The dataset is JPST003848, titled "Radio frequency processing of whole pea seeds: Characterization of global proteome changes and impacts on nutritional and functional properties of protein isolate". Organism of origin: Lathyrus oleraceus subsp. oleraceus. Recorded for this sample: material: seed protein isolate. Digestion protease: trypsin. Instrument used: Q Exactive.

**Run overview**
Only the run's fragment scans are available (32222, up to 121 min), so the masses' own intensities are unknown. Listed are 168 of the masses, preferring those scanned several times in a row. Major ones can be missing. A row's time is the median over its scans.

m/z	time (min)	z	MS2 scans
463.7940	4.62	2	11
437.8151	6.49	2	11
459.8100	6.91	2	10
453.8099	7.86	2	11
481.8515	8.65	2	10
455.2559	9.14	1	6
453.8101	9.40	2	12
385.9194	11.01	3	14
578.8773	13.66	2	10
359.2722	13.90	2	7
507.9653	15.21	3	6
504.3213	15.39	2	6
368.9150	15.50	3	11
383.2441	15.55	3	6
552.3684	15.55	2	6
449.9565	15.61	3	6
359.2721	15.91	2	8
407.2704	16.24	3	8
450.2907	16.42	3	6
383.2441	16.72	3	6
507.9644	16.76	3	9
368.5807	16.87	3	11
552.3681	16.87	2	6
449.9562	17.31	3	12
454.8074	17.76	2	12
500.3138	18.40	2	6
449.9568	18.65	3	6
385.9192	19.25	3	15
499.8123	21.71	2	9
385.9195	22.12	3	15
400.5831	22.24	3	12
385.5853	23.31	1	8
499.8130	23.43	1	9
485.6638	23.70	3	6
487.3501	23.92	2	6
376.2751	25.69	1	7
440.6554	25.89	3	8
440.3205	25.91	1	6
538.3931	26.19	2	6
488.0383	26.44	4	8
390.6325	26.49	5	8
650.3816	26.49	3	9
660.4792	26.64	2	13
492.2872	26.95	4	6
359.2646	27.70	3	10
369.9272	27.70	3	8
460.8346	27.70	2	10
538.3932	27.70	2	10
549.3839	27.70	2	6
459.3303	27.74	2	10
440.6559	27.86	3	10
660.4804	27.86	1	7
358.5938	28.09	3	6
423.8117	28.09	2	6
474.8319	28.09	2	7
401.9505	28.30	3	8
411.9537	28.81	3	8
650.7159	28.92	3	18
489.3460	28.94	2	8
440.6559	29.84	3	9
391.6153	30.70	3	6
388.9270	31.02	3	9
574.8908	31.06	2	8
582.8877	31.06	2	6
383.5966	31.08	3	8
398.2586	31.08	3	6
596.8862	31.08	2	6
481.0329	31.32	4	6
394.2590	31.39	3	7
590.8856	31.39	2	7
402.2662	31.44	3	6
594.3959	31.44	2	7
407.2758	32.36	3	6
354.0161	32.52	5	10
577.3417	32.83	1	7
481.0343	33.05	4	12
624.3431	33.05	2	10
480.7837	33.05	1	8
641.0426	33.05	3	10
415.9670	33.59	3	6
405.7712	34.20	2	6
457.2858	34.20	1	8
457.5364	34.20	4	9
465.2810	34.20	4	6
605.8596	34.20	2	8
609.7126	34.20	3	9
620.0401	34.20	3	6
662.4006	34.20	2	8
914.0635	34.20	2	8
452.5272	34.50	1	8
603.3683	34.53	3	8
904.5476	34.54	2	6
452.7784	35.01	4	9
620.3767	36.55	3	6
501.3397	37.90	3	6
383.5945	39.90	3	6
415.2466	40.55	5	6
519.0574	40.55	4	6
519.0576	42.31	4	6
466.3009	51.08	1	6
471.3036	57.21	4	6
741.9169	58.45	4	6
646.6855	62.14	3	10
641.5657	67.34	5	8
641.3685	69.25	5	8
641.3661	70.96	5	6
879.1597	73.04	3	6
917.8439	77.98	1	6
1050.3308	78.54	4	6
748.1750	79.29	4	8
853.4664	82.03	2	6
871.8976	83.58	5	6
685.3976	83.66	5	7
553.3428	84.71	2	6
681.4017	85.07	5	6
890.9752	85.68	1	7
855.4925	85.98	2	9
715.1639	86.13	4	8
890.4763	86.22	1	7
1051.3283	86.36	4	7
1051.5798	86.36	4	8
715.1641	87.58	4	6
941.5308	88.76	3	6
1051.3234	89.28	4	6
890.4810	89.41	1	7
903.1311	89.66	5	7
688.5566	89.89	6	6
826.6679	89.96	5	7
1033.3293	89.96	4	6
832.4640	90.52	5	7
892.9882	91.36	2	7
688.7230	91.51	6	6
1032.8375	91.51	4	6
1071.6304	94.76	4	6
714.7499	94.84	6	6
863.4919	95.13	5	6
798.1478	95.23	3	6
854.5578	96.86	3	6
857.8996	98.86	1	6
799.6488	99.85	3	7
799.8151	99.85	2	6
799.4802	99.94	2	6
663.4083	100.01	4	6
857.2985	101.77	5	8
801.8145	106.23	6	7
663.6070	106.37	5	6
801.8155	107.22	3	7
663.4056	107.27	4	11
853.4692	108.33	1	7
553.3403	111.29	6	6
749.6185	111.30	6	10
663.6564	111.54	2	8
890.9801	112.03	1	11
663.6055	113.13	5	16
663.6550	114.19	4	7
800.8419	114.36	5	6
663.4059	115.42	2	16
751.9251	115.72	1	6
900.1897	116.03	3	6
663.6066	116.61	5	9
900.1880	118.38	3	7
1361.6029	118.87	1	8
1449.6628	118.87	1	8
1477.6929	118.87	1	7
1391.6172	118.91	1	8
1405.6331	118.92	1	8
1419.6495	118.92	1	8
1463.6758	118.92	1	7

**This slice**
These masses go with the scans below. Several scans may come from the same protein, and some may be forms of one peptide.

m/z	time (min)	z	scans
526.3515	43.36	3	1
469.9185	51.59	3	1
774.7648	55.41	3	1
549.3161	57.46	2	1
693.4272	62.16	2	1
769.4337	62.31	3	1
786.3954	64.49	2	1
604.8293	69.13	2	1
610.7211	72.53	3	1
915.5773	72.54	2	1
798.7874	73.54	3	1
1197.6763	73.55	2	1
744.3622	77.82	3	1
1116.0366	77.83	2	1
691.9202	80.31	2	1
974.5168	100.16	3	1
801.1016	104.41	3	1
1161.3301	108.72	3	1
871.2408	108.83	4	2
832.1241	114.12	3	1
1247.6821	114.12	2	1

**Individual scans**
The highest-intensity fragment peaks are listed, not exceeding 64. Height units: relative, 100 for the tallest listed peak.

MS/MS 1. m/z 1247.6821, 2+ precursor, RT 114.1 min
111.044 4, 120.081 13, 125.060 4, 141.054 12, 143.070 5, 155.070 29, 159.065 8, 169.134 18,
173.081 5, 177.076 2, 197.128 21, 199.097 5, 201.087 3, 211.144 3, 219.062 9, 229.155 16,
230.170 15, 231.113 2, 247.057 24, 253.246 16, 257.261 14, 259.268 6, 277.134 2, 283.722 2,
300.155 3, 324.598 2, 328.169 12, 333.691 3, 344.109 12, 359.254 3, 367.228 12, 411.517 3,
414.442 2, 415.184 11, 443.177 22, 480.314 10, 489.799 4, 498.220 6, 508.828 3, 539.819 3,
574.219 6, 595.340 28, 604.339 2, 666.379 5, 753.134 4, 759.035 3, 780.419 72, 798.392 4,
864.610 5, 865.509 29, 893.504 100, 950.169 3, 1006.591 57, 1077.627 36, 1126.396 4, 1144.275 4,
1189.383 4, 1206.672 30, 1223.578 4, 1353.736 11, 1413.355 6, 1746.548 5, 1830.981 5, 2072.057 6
Marked peaks: 229.155 y2, 367.228 b1, 480.314 b2, 595.340 b3, 666.379 b4, 780.419 b5, 893.504 b6, 1006.591 b7, 1077.627 b8, 1206.672 b9, 1353.736 b10, 211.144 y2-H2O, 865.509 a6, 169.134 int PV-CO, 197.128 int PV, 201.087 int AE, 219.062 int PC[+45.9877]-CO, 247.057 int PC[+45.9877], 300.155 int IDA, 328.169 int PVM, 344.109 int PC[+45.9877]P, 443.177 int PC[+45.9877]PV, 574.219 int PC[+45.9877]PVM, 120.081 imm F, 230.170 whole tag
Call: [+229.1629]-HIDANLLAEFIPC[+45.9877]PVMLLPL (prob. 0.90)
Protein: Universal stress protein (KIW84_043098, A0A9D4XHF0)

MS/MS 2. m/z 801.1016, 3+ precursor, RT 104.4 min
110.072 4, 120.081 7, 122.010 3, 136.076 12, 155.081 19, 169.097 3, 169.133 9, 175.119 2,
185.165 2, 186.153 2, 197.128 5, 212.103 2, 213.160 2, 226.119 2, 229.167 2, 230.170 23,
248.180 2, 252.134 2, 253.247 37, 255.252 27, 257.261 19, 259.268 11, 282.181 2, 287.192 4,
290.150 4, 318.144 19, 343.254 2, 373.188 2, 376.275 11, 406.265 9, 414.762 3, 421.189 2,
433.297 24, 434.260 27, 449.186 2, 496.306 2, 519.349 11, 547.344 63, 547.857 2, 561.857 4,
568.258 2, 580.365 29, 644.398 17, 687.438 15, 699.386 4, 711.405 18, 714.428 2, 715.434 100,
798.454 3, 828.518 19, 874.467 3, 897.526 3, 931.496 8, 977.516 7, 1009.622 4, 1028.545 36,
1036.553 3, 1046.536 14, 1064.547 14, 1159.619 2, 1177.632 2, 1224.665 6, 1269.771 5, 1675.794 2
Marked peaks: 376.275 y1, 433.297 y2, 580.365 y3, 711.405 y4, 874.467 y5, 931.496 y6, 1028.545 y7, 1224.665 y9, 287.192 b1, 434.260 b2, 547.344 b3, 644.398 b4, 715.434 b5, 828.518 b6, 977.516 b7, 1064.547 b8, 1177.632 b9, 1046.536 b8-H2O, 1159.619 b9-H2O, 406.265 a2, 519.349 a3, 687.438 a5, 1036.553 a8, 155.081 int PG, 169.097 int PA, 169.133 int PV-CO, 197.128 int PV, 282.181 int LPA, 318.144 int PGY, 449.186 int PGYM, 120.081 imm F, 136.076 imm Y, 230.170 whole tag
Call: [+229.1629]-GFLPAIC[+45.9877]SLPVPGYMFGK[+229.1629] (prob. 0.90)
Protein: Poly [ADP-ribose] polymerase (KIW84_074439, A0A9D4VTX5)

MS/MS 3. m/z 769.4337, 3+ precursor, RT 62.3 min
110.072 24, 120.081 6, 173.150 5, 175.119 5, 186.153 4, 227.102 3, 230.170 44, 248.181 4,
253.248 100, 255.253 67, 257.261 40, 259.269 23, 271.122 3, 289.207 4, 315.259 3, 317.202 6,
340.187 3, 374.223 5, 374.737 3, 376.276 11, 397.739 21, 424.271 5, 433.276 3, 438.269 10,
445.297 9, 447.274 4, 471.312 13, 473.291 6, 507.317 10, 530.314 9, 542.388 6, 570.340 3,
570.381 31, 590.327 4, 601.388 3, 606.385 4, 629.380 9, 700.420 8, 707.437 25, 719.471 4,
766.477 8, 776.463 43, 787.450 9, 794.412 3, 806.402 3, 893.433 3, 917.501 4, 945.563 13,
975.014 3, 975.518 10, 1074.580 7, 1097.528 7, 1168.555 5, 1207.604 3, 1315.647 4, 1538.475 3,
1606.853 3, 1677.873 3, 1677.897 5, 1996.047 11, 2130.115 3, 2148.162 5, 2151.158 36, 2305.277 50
Marked peaks: 376.276 y1, 507.317 y2, 606.385 y3, 719.471 y4, 945.563 y6, 1606.853 y12, 1677.897 y13, 917.501 y15^2, 317.202 b1, 374.223 b2, 473.291 b3, 530.314 b4, 629.380 b5, 700.420 b6, 787.450 b7, 975.518 b9, 1074.580 b10, 794.412 b14^2, 289.207 a1, 445.297 a3, 601.388 a5, 230.170 whole tag
Call: (+229.16)-SGVGVASMGVMRPELVMK(+229.16) (prob. 0.99)
Protein: V-type proton ATPase proteolipid subunit (KIW84_024507, A0A9D5BCW8)

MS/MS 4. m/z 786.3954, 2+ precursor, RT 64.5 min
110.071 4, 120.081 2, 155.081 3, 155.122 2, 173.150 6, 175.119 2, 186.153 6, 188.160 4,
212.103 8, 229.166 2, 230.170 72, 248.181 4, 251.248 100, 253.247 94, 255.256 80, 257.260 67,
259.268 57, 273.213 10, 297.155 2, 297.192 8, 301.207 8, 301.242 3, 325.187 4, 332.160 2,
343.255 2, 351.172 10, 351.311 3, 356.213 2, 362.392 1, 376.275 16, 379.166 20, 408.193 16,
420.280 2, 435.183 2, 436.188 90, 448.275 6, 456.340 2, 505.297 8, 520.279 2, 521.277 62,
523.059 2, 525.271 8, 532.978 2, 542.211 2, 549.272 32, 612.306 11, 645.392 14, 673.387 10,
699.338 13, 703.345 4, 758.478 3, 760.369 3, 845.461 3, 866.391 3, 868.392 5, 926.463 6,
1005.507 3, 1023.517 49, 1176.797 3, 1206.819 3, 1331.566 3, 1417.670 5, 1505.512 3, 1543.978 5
Marked peaks: 376.275 y1, 525.271 y2, 612.306 y3, 699.338 y4, 926.463 y7, 1023.517 y8, 379.166 b1, 436.188 b2, 549.272 b3, 703.345 b5, 760.369 b6, 1005.507 y8-H2O, 351.172 a1, 408.193 a2, 521.277 a3, 212.103 int PGG, 325.187 int GIPG, 230.170 whole tag
Call: [+229.1629]-C[+45.9877]GIPGGLSSC[+45.9877]K[+229.1629] (prob. 0.90)
Protein: Bifunctional inhibitor/plant lipid transfer protein/seed storage helical domain-containing protein (KIW84_042148, A0A9D4XEJ9)

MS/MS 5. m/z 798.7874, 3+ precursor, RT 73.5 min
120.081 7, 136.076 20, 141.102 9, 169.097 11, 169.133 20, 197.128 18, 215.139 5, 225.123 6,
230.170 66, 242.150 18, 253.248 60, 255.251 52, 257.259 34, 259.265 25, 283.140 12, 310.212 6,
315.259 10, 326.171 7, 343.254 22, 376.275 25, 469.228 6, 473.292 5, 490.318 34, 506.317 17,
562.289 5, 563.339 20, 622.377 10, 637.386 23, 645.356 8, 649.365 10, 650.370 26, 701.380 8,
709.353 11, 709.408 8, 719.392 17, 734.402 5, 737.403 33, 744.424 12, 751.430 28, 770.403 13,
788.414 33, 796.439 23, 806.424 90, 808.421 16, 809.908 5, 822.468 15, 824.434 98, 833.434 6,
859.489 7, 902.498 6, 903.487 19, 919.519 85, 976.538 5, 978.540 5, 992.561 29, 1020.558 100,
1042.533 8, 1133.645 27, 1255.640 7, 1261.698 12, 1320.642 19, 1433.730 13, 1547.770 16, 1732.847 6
Marked peaks: 376.275 y1, 490.318 y2, 637.386 y3, 751.430 y4, 822.468 y5, 919.519 y6, 343.254 b1, 506.317 b2, 563.339 b3, 650.370 b4, 737.403 b5, 824.434 b6, 1020.558 b8, 1133.645 b9, 1261.698 b10, 473.292 y2-NH3, 734.402 y4-NH3, 902.498 y6-NH3, 719.392 b5-H2O, 806.424 b6-H2O, 315.259 a1, 622.377 a4, 709.408 a5, 796.439 a6, 992.561 a8, 141.102 int PA-CO, 169.097 int PA, 169.133 int PV-CO, 197.128 int PV, 215.139 int LT, 242.150 int LQ, 283.140 int PAN, 310.212 int PVL, 120.081 imm F, 136.076 imm Y, 230.170 whole tag
Call: (+229.16)-LYGSSSPVLQLTPANFNK(+229.16) (prob. 0.98)
Protein: protein disulfide-isomerase (KIW84_020884, A0A9D4Y8K6)

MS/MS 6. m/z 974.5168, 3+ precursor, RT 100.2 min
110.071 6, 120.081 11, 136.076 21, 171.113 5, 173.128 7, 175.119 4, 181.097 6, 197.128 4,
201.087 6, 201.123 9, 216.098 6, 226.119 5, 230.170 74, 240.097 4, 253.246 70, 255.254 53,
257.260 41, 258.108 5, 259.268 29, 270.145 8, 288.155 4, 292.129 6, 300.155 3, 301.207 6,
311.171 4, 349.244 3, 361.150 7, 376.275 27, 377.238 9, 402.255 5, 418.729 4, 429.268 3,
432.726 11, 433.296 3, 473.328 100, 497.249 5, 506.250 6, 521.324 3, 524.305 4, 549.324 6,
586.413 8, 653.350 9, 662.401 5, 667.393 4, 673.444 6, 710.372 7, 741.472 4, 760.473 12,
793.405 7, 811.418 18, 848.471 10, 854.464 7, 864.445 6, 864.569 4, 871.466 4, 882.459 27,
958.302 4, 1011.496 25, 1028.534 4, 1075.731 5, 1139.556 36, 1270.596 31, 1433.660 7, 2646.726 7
Marked peaks: 376.275 y1, 473.328 y2, 586.413 y3, 673.444 y4, 760.473 y5, 377.238 b1, 524.305 b2, 653.350 b3, 710.372 b4, 811.418 b5, 882.459 b6, 1011.496 b7, 1139.556 b8, 1270.596 b9, 1433.660 b10, 793.405 b5-H2O, 864.445 b6-H2O, 349.244 a1, 854.464 a6, 173.128 int SL-CO, 201.087 int AE, 201.123 int SL, 216.098 int QS, 240.097 int EQ-H2O, 258.108 int EQ, 270.145 int SLS-H2O, 288.155 int SLS, 292.129 int YQ, 120.081 imm F, 136.076 imm Y, 230.170 whole tag
Call: (+229.16)-FFEGTAEQMYQSLSVTLSSLPK(+229.16) (prob. 0.99)
Protein: hydroxyacylglutathione hydrolase (KIW84_021973, A0A9D5B4P6)

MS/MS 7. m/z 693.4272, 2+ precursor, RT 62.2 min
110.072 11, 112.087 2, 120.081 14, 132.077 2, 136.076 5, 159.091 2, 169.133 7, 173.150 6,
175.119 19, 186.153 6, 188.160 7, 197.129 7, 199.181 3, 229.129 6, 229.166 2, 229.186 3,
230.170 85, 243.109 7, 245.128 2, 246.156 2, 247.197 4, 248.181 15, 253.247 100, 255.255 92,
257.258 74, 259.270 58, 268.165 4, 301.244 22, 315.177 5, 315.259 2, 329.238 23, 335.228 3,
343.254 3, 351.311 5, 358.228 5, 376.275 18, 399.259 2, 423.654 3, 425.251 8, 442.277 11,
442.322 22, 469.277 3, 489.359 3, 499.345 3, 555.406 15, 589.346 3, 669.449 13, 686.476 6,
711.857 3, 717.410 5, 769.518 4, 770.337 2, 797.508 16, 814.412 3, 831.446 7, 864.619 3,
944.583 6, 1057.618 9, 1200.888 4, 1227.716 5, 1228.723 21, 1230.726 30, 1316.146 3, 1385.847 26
Marked peaks: 175.119 y1, 246.156 y2, 442.277 y4, 589.346 y5, 717.410 y6, 831.446 y7, 1057.618 y9, 329.238 b1, 442.322 b2, 555.406 b3, 669.449 b4, 797.508 b5, 944.583 b6, 229.129 y2-NH3, 425.251 y4-NH3, 814.412 y7-NH3, 301.244 a1, 769.518 a5, 1385.847 precursor, 268.165 int PVA, 469.277 int LLNQ, 112.087 imm R-NH3, 120.081 imm F, 230.170 whole tag
Call: (+229.16)-VLLNQFPVAR (prob. 0.99)
Protein: SHSP domain-containing protein (KIW84_054912, A0A9D4WWW5)

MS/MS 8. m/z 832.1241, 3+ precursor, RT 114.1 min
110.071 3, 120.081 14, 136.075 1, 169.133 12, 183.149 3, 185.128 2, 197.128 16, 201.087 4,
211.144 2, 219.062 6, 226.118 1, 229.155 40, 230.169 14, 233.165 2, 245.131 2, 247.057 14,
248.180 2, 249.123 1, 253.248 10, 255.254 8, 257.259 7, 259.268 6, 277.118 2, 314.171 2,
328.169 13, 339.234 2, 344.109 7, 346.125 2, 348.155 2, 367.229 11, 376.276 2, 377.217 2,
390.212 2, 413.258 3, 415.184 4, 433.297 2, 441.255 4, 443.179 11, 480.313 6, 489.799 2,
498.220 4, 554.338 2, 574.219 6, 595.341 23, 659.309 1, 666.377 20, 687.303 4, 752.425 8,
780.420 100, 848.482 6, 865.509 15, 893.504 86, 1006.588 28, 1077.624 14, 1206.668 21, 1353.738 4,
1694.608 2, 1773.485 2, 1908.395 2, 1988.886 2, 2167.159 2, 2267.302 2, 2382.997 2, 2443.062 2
The same neutral mass as scan 1, in a different charge state and at about the same time. Recurring here: scan 1's b4, b5, b6, b7, b8, b9, b10 and y2.
Marked peaks: 229.155 y2, 367.229 b1, 480.313 b2, 595.341 b3, 666.377 b4, 780.420 b5, 893.504 b6, 1006.588 b7, 1077.624 b8, 1206.668 b9, 1353.738 b10, 211.144 y2-H2O, 339.234 a1, 752.425 a5, 865.509 a6, 169.133 int PV-CO, 185.128 int LA, 197.128 int PV, 201.087 int AE, 219.062 int PC[+45.9877]-CO, 245.131 int ML, 247.057 int PC[+45.9877], 249.123 int EF-CO, 277.118 int EF, 314.171 int LAE, 328.169 int PVM, 344.109 int PC[+45.9877]P, 346.125 int C[+45.9877]PV, 348.155 int AEF, 441.255 int PVML, 443.179 int PC[+45.9877]PV, 554.338 int PVMLL, 574.219 int PC[+45.9877]PVM, 687.303 int PC[+45.9877]PVML, 110.071 imm H, 120.081 imm F, 230.169 whole tag
Call: [+229.1629]-HIDANLLAEFIPC[+45.9877]PVMLLPL (prob. 0.90)
Protein: Universal stress protein (KIW84_043098, A0A9D4XHF0)

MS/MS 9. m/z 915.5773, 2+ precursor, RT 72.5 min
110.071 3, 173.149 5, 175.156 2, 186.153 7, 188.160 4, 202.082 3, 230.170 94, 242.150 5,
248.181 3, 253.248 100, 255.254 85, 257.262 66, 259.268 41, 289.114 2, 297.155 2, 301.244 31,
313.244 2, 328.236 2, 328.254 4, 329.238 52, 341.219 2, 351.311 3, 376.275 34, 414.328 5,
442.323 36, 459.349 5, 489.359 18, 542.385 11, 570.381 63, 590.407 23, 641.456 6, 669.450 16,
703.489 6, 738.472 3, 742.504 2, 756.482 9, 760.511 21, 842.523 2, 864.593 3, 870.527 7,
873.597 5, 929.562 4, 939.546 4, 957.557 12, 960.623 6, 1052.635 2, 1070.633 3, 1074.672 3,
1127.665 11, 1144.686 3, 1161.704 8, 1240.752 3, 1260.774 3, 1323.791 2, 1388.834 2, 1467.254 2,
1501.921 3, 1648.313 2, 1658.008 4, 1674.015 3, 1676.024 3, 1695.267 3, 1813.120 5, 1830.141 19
Marked peaks: 376.275 y1, 489.359 y2, 590.407 y3, 703.489 y4, 760.511 y5, 873.597 y6, 960.623 y7, 1074.672 y8, 1161.704 y9, 1260.774 y10, 1388.834 y11, 1501.921 y12, 329.238 b1, 442.323 b2, 570.381 b3, 669.450 b4, 756.482 b5, 870.527 b6, 957.557 b7, 1070.633 b8, 1127.665 b9, 1240.752 b10, 742.504 y5-H2O, 1144.686 y9-NH3, 738.472 b5-H2O, 939.546 b7-H2O, 1052.635 b8-H2O, 1323.791 b11-H2O, 301.244 a1, 414.328 a2, 542.385 a3, 641.456 a4, 929.562 a7, 1830.141 precursor, 202.082 int SN, 242.150 int LQ, 289.114 int SNS, 341.219 int LQV, 230.170 whole tag
Call: (+229.16)-VLQVSNSLGLTLK(+229.16) (prob. 0.99)
Protein: hydroxyacylglutathione hydrolase (KIW84_021973, A0A9D5B4P6)

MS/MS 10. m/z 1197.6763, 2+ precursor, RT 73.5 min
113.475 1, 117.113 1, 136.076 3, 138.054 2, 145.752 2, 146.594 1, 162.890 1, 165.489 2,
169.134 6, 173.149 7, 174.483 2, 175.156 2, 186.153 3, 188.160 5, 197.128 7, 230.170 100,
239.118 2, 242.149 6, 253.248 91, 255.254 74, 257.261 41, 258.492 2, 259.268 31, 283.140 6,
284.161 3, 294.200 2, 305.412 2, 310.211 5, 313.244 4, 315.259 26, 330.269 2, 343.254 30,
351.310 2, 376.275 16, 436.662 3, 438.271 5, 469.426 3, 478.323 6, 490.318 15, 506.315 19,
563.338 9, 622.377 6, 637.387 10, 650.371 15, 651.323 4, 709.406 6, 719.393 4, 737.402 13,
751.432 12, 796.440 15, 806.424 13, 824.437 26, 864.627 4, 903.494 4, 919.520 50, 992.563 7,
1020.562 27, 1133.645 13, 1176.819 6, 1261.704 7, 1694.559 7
The same neutral mass as scan 5, at another charge and at about the same time. The peaks in common include that scan's b8, b9, b10, y1, y2, y3, y4 and y6.
Marked peaks: 376.275 y1, 490.318 y2, 637.387 y3, 751.432 y4, 919.520 y6, 343.254 b1, 506.315 b2, 563.338 b3, 650.371 b4, 737.402 b5, 824.437 b6, 1020.562 b8, 1133.645 b9, 1261.704 b10, 719.393 b5-H2O, 806.424 b6-H2O, 315.259 a1, 478.323 a2, 622.377 a4, 709.406 a5, 796.440 a6, 992.563 a8, 283.140 int PAN, 284.161 int SPV, 310.211 int PVL, 438.271 int PVLQ, 136.076 imm Y, 230.170 whole tag
Call: (+229.16)-LYGSSSPVLQLTPANFNK(+229.16) (prob. 0.99)
Protein: protein disulfide-isomerase (KIW84_020884, A0A9D4Y8K6)

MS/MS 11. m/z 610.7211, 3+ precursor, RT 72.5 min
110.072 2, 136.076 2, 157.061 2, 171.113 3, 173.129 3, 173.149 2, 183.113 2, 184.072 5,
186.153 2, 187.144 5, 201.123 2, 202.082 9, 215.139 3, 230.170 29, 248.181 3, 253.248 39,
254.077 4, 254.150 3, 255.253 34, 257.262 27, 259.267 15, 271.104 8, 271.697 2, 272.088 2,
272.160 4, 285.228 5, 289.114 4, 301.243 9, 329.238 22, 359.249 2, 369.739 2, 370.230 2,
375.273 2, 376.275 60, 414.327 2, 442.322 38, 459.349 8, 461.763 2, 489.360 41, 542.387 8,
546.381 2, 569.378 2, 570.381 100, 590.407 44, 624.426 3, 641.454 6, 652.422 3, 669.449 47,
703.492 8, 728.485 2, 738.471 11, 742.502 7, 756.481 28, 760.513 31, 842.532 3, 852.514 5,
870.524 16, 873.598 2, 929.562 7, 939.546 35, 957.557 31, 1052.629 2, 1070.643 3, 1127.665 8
Same neutral mass as scan 9, in a different charge state and at about the same time. Shared peaks include that scan's b8, b9, y1, y2, y3, y4, y5 and y6.
Marked peaks: 376.275 y1, 489.360 y2, 590.407 y3, 703.492 y4, 760.513 y5, 873.598 y6, 329.238 b1, 442.322 b2, 570.381 b3, 669.449 b4, 756.481 b5, 870.524 b6, 957.557 b7, 1070.643 b8, 1127.665 b9, 359.249 y1-NH3, 742.502 y5-H2O, 652.422 b4-NH3, 738.471 b5-H2O, 852.514 b6-H2O, 939.546 b7-H2O, 1052.629 b8-H2O, 301.243 a1, 414.327 a2, 542.387 a3, 641.454 a4, 728.485 a5, 842.532 a6, 929.562 a7, 171.113 int LG, 173.129 int SL-CO, 183.113 int SL-H2O, 184.072 int SN-H2O, 187.144 int LT-CO, 201.123 int SL, 202.082 int SN, 215.139 int LT, 254.150 int GLT-H2O, 271.104 int SNS-H2O, 272.160 int GLT, 289.114 int SNS, 230.170 whole tag
Call: (+229.16)-VLQVSNSLGLTLK(+229.16) (prob. 0.99)
Protein: hydroxyacylglutathione hydrolase (KIW84_021973, A0A9D5B4P6)

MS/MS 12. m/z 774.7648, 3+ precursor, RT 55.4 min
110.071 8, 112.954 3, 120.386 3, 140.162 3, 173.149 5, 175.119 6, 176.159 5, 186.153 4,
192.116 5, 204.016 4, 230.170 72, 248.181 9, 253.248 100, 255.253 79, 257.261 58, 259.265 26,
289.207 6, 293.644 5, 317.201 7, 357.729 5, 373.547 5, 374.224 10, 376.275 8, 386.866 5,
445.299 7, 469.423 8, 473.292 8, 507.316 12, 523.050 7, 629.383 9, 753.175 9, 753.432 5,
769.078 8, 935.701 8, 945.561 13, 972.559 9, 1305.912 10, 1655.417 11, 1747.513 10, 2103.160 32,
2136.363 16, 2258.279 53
Compared with scan 3, the neutral mass is about 15.99 Da heavier. Shared peaks include scan 3's b1, b2, b3, b5, y1, y2 and y6.
Marked peaks: 376.275 y1, 507.316 y2, 945.561 y6, 317.201 b1, 374.224 b2, 473.292 b3, 629.383 b5, 289.207 a1, 445.299 a3, 753.432 precursor-CH4SO^3, 230.170 whole tag
Call: (+229.16)-SGVGVASM(+15.99)GVMRPELVMK(+229.16) (prob. 0.55); else (+229.16)-SGVGVASMGVM(+15.99)RPELVMK(+229.16) (prob. 0.35)
These differ only in where the modification sits.
Protein: V-type proton ATPase proteolipid subunit (KIW84_024507, A0A9D5BCW8)

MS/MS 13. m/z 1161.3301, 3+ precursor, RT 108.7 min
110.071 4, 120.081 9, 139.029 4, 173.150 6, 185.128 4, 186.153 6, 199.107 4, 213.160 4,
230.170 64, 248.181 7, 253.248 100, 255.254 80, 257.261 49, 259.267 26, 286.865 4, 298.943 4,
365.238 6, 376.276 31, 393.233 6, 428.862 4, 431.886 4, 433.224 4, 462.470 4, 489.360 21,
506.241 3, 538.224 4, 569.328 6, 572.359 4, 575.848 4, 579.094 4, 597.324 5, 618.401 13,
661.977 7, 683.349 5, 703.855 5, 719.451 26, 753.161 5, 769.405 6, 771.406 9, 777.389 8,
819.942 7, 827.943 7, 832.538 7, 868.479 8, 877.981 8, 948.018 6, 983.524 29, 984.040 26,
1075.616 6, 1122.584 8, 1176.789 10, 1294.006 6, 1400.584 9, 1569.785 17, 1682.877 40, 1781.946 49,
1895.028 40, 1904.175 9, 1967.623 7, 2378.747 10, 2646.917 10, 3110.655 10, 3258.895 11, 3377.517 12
Marked peaks: 376.276 y1, 489.360 y2, 618.401 y3, 719.451 y4, 832.538 y5, 1075.616 y7, 393.233 b1, 597.324 b3, 769.405 b5, 868.479 b6, 683.349 b10^2, 1569.785 b12, 1682.877 b13, 1781.946 b14, 1895.028 b15, 948.018 b15^2, 983.524 b16^2, 1122.584 b8-NH3, 365.238 a1, 569.328 a3, 120.081 imm F, 230.170 whole tag
Call: (+229.16)-YGFTAVDRPEGFLVLAIASLGNEITELK(+229.16) (prob. 0.90)
Protein: Poly [ADP-ribose] polymerase (KIW84_074439, A0A9D4VTX5)

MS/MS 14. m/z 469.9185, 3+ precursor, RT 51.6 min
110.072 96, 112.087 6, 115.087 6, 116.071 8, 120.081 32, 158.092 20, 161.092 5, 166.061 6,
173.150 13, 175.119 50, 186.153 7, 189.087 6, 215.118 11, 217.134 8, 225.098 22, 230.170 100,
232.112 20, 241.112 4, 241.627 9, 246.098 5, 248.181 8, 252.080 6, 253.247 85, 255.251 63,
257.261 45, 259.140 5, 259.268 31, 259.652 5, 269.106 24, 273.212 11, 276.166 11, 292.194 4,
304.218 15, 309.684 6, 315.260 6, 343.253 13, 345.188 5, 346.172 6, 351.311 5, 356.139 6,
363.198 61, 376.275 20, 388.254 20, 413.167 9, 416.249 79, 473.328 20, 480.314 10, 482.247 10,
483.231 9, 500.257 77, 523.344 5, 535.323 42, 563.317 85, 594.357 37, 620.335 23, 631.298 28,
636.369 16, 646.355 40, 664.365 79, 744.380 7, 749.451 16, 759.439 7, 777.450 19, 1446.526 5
Marked peaks: 175.119 y1, 276.166 y2, 363.198 y3, 500.257 y4, 631.298 y5, 744.380 y6, 416.249 b1, 563.317 b2, 664.365 b3, 777.450 b4, 158.092 y1-NH3, 259.140 y2-NH3, 345.188 y3-H2O, 346.172 y3-NH3, 482.247 y4-H2O, 483.231 y4-NH3, 241.627 y4-H2O^2, 646.355 b3-H2O, 759.439 b4-H2O, 388.254 a1, 535.323 a2, 636.369 a3, 749.451 a4, 161.092 int ST-CO, 189.087 int ST, 225.098 int HS, 241.112 int MH-CO, 269.106 int MH, 356.139 int MHS, 110.072 imm H, 112.087 imm R-NH3, 120.081 imm F, 230.170 whole tag
Call: (+229.16)-WFTLMHSTR (prob. 0.99)
Protein: Poly [ADP-ribose] polymerase (KIW84_074439, A0A9D4VTX5)

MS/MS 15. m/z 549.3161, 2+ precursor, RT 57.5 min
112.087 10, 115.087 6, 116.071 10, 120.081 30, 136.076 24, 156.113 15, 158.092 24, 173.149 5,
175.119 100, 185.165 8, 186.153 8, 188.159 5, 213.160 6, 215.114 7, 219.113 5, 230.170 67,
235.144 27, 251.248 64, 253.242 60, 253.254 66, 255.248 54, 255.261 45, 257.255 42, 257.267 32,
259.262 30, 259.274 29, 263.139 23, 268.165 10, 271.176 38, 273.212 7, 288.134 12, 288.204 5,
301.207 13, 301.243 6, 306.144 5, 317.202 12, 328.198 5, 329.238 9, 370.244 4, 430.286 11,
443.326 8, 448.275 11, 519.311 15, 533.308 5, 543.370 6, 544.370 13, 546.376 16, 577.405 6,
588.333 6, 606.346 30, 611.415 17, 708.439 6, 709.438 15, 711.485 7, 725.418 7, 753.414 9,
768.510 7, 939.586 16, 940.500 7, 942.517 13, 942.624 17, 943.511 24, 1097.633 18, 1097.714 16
Marked peaks: 175.119 y1, 301.207 b1, 448.275 b2, 519.311 b3, 606.346 b4, 753.414 b5, 158.092 y1-NH3, 215.114 y2-NH3, 328.198 y3-NH3, 588.333 b4-H2O, 273.212 a1, 725.418 a5, 1097.633 precursor, 288.134 int FAS-H2O, 306.144 int FAS, 112.087 imm R-NH3, 120.081 imm F, 230.170 whole tag
Call: (+229.16)-AFASFLGR (prob. 0.90)
Protein: HR-like lesion-inducer (KIW84_032082, A0A9D4XSC9)

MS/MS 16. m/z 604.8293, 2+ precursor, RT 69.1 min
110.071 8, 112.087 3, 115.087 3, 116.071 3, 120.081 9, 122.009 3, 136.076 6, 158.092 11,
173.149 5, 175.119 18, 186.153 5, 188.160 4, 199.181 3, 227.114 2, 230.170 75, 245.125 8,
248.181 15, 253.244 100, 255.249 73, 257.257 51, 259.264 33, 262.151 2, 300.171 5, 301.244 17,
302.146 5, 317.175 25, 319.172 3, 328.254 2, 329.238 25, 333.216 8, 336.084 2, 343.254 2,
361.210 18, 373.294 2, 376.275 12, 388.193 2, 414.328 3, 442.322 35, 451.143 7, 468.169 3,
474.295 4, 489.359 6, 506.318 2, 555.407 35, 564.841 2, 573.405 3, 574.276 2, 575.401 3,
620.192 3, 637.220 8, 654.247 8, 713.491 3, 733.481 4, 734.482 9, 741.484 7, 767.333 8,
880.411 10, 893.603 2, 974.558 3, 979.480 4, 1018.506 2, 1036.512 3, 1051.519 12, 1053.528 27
Marked peaks: 175.119 y1, 262.151 y2, 319.172 y3, 468.169 y4, 654.247 y5, 767.333 y6, 880.411 y7, 329.238 b1, 442.322 b2, 555.407 b3, 741.484 b4, 158.092 y1-NH3, 245.125 y2-NH3, 302.146 y3-NH3, 451.143 y4-NH3, 637.220 y5-NH3, 301.244 a1, 414.328 a2, 713.491 a4, 112.087 imm R-NH3, 230.170 whole tag
Call: [+229.1629]-VLLWC[+45.9877]GSR (prob. 0.90)
Protein: Poly [ADP-ribose] polymerase (KIW84_074439, A0A9D4VTX5)

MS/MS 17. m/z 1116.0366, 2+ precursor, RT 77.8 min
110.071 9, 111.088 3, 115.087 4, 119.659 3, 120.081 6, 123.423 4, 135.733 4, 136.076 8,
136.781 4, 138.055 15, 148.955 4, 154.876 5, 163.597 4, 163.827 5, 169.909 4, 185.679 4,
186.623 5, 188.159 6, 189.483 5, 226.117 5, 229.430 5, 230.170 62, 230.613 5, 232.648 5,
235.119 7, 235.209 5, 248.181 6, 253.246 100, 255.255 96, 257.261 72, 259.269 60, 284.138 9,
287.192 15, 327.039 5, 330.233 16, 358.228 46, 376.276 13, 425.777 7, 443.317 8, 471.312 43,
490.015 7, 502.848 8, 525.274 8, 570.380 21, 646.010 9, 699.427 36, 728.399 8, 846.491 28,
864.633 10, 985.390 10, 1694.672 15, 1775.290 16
Marked peaks: 376.276 y1, 525.274 y2, 287.192 b1, 358.228 b2, 471.312 b3, 570.380 b4, 699.427 b5, 846.491 b6, 330.233 a2, 443.317 a3, 110.071 imm H, 120.081 imm F, 136.076 imm Y, 230.170 whole tag
Call: [+229.1629]-GALVEFYAPWC[+45.9877]GHC[+45.9877]K[+229.1629] (prob. 0.90)
Protein: protein disulfide-isomerase (KIW84_064444, A0A9D4WBQ9)

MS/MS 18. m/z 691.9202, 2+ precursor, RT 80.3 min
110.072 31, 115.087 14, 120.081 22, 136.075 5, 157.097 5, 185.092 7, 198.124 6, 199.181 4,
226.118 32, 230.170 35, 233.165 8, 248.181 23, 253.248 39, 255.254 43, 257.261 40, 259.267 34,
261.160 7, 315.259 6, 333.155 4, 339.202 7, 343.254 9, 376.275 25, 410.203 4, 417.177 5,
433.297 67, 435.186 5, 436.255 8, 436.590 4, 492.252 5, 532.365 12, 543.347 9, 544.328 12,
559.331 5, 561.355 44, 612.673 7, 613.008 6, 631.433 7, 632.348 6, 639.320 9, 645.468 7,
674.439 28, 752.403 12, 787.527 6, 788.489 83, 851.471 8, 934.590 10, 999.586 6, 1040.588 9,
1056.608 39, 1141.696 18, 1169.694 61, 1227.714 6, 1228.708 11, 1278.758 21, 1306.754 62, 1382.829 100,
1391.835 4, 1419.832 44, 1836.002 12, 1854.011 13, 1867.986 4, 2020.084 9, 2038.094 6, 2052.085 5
Marked peaks: 376.275 y1, 532.365 y3, 631.433 y4, 1040.588 y7, 343.254 b1, 492.252 b2, 639.320 b3, 752.403 b4, 851.471 b5, 315.259 a1, 1382.829 precursor, 120.081 imm F, 230.170 whole tag
Call: [+229.1629]-IC[+45.9877]FLVGVK[+229.1629] (prob. 0.85)
Protein: Poly [ADP-ribose] polymerase (KIW84_074439, A0A9D4VTX5)

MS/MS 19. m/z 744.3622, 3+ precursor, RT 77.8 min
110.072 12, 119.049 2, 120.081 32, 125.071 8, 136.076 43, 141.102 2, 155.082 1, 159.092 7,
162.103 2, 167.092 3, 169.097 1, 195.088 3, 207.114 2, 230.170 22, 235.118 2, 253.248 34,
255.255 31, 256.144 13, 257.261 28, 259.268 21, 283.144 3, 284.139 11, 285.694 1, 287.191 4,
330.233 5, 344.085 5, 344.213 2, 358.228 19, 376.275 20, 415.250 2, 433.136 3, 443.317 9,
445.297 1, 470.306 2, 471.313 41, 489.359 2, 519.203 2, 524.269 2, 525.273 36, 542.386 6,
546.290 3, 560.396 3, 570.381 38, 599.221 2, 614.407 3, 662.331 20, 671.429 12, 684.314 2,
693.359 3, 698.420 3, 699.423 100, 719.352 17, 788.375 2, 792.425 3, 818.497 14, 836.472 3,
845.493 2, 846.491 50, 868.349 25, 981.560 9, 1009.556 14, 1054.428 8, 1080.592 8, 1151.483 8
Same neutral mass as scan 17, at another charge and at about the same time. Recurring here: that scan's b1, b2, b3, b4, b5, b6, y1 and y2.
Marked peaks: 376.275 y1, 525.273 y2, 662.331 y3, 719.352 y4, 868.349 y5, 1054.428 y6, 1151.483 y7, 287.191 b1, 358.228 b2, 471.313 b3, 570.381 b4, 699.423 b5, 846.491 b6, 1009.556 b7, 1080.592 b8, 519.203 y6-NH3^2, 330.233 a2, 443.317 a3, 542.386 a4, 671.429 a5, 818.497 a6, 981.560 a7, 141.102 int AP-CO, 167.092 int GH-CO, 169.097 int AP, 195.088 int GH, 256.144 int PW-CO, 284.139 int PW, 344.085 int C[+45.9877]GH, 433.136 int PWC[+45.9877], 110.072 imm H, 120.081 imm F, 136.076 imm Y, 159.092 imm W, 230.170 whole tag
Call: [+229.1629]-GALVEFYAPWC[+45.9877]GHC[+45.9877]K[+229.1629] (prob. 0.90)
Protein: protein disulfide-isomerase (KIW84_064444, A0A9D4WBQ9)

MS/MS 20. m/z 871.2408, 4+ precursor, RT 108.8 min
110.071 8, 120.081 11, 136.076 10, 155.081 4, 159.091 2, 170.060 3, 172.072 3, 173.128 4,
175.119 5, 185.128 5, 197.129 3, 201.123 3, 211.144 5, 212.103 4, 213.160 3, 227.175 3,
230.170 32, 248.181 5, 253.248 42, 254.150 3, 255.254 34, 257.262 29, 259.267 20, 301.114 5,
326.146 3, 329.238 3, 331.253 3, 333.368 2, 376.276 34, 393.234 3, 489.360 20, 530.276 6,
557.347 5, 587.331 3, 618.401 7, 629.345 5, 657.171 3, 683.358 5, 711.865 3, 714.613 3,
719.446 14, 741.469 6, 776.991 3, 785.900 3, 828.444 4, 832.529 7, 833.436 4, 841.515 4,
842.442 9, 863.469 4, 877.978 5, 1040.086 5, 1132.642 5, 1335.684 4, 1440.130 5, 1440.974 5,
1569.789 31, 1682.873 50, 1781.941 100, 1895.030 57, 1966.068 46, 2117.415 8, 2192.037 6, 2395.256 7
The same neutral mass as scan 13, at another charge and at about the same time. Recurring here: that scan's b13, b14, b15, y1, y2, y3, y4 and y5.
Marked peaks: 376.276 y1, 489.360 y2, 618.401 y3, 719.446 y4, 832.529 y5, 1132.642 y8, 393.234 b1, 683.358 b10^2, 711.865 b11^2, 1569.789 b12, 1682.873 b13, 1781.941 b14, 1895.030 b15, 1966.068 b16, 1040.086 b17^2, 833.436 b13-NH3^2, 172.072 int GN, 173.128 int SL-CO, 185.128 int LA, 201.123 int SL, 213.160 int LV, 301.114 int GNE, 120.081 imm F, 136.076 imm Y, 230.170 whole tag
Call: (+229.16)-YGFTAVDRPEGFLVLAIASLGNEITELK(+229.16) (prob. 0.99)
Protein: Poly [ADP-ribose] polymerase (KIW84_074439, A0A9D4VTX5)

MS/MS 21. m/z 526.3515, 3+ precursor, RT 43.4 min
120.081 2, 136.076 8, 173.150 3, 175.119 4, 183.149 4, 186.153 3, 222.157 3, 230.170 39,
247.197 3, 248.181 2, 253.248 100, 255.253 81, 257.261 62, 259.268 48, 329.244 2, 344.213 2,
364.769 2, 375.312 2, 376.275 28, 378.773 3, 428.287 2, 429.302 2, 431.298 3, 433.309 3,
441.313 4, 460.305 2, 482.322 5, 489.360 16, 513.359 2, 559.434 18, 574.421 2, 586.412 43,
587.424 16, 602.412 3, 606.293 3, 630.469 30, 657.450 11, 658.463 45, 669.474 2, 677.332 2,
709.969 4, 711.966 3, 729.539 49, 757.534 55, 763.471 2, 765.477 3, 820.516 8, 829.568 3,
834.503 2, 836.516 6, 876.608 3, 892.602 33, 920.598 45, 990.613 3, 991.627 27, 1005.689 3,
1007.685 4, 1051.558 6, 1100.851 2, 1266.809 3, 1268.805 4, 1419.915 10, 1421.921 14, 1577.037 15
Marked peaks: 376.275 y1, 489.360 y2, 586.412 y3, 657.450 y4, 820.516 y5, 990.613 y7, 587.424 b1, 658.463 b2, 757.534 b3, 920.598 b4, 991.627 b5, 559.434 a1, 630.469 a2, 729.539 a3, 892.602 a4, 1577.037 precursor, 136.076 imm Y, 230.170 whole tag
Call: (+229.16)-K(+229.16)AVYAPLK(+229.16) (prob. 0.99)
Protein: protein disulfide-isomerase (KIW84_020884, A0A9D4Y8K6)

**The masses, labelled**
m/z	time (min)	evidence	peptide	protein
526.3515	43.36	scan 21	(+229.16)-K(+229.16)AVYAPLK(+229.16)	protein disulfide-isomerase (A0A9D4Y8K6)
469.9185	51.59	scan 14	(+229.16)-WFTLMHSTR	Poly [ADP-ribose] polymerase (A0A9D4VTX5)
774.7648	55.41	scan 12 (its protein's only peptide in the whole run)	(+229.16)-SGVGVASM(+15.99)GVMRPELVMK(+229.16) (site uncertain)	V-type proton ATPase proteolipid subunit (A0A9D5BCW8) (rests on one peptide)
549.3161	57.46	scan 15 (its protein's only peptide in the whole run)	(+229.16)-AFASFLGR	HR-like lesion-inducer (A0A9D4XSC9) (rests on one peptide)
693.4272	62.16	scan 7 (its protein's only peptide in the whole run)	(+229.16)-VLLNQFPVAR	SHSP domain-containing protein (A0A9D4WWW5) (rests on one peptide)
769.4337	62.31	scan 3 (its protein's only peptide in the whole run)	(+229.16)-SGVGVASMGVMRPELVMK(+229.16)	V-type proton ATPase proteolipid subunit (A0A9D5BCW8) (rests on one peptide)
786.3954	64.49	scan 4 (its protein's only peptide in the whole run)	[+229.1629]-C[+45.9877]GIPGGLSSC[+45.9877]K[+229.1629]	Bifunctional inhibitor/plant lipid transfer protein/seed storage helical domain-containing protein (A0A9D4XEJ9) (rests on one peptide)
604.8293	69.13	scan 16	[+229.1629]-VLLWC[+45.9877]GSR	Poly [ADP-ribose] polymerase (A0A9D4VTX5)
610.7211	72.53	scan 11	(+229.16)-VLQVSNSLGLTLK(+229.16)	hydroxyacylglutathione hydrolase (A0A9D5B4P6)
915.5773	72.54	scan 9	(+229.16)-VLQVSNSLGLTLK(+229.16)	hydroxyacylglutathione hydrolase (A0A9D5B4P6)
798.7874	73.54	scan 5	(+229.16)-LYGSSSPVLQLTPANFNK(+229.16)	protein disulfide-isomerase (A0A9D4Y8K6)
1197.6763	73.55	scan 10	(+229.16)-LYGSSSPVLQLTPANFNK(+229.16)	protein disulfide-isomerase (A0A9D4Y8K6)
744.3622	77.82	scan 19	[+229.1629]-GALVEFYAPWC[+45.9877]GHC[+45.9877]K[+229.1629]	protein disulfide-isomerase (A0A9D4WBQ9)
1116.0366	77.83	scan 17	[+229.1629]-GALVEFYAPWC[+45.9877]GHC[+45.9877]K[+229.1629]	protein disulfide-isomerase (A0A9D4WBQ9)
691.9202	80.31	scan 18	[+229.1629]-IC[+45.9877]FLVGVK[+229.1629]	Poly [ADP-ribose] polymerase (A0A9D4VTX5)
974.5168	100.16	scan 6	(+229.16)-FFEGTAEQMYQSLSVTLSSLPK(+229.16)	hydroxyacylglutathione hydrolase (A0A9D5B4P6)
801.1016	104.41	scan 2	[+229.1629]-GFLPAIC[+45.9877]SLPVPGYMFGK[+229.1629]	Poly [ADP-ribose] polymerase (A0A9D4VTX5)
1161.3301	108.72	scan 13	(+229.16)-YGFTAVDRPEGFLVLAIASLGNEITELK(+229.16)	Poly [ADP-ribose] polymerase (A0A9D4VTX5)
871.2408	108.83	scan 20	(+229.16)-YGFTAVDRPEGFLVLAIASLGNEITELK(+229.16)	Poly [ADP-ribose] polymerase (A0A9D4VTX5)
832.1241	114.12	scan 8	[+229.1629]-HIDANLLAEFIPC[+45.9877]PVMLLPL	Universal stress protein (A0A9D4XHF0)
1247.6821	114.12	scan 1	[+229.1629]-HIDANLLAEFIPC[+45.9877]PVMLLPL	Universal stress protein (A0A9D4XHF0)

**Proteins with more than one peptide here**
- Scans 2, 13, 14, 16, 18 and 20: 5 peptides of Poly [ADP-ribose] polymerase (KIW84_074439, A0A9D4VTX5). These scans cover residues 529-537, 650-657, 668-685, 699-726 and 794-801 of its 813 residues.
- Scans 5, 10 and 21: 2 peptides of protein disulfide-isomerase (KIW84_020884, A0A9D4Y8K6). These scans cover residues 24-41 and 362-369 of its 435 residues.
- Scans 6, 9 and 11: 2 peptides of hydroxyacylglutathione hydrolase (KIW84_021973, A0A9D5B4P6). These scans cover residues 36-48 and 145-166 of its 258 residues.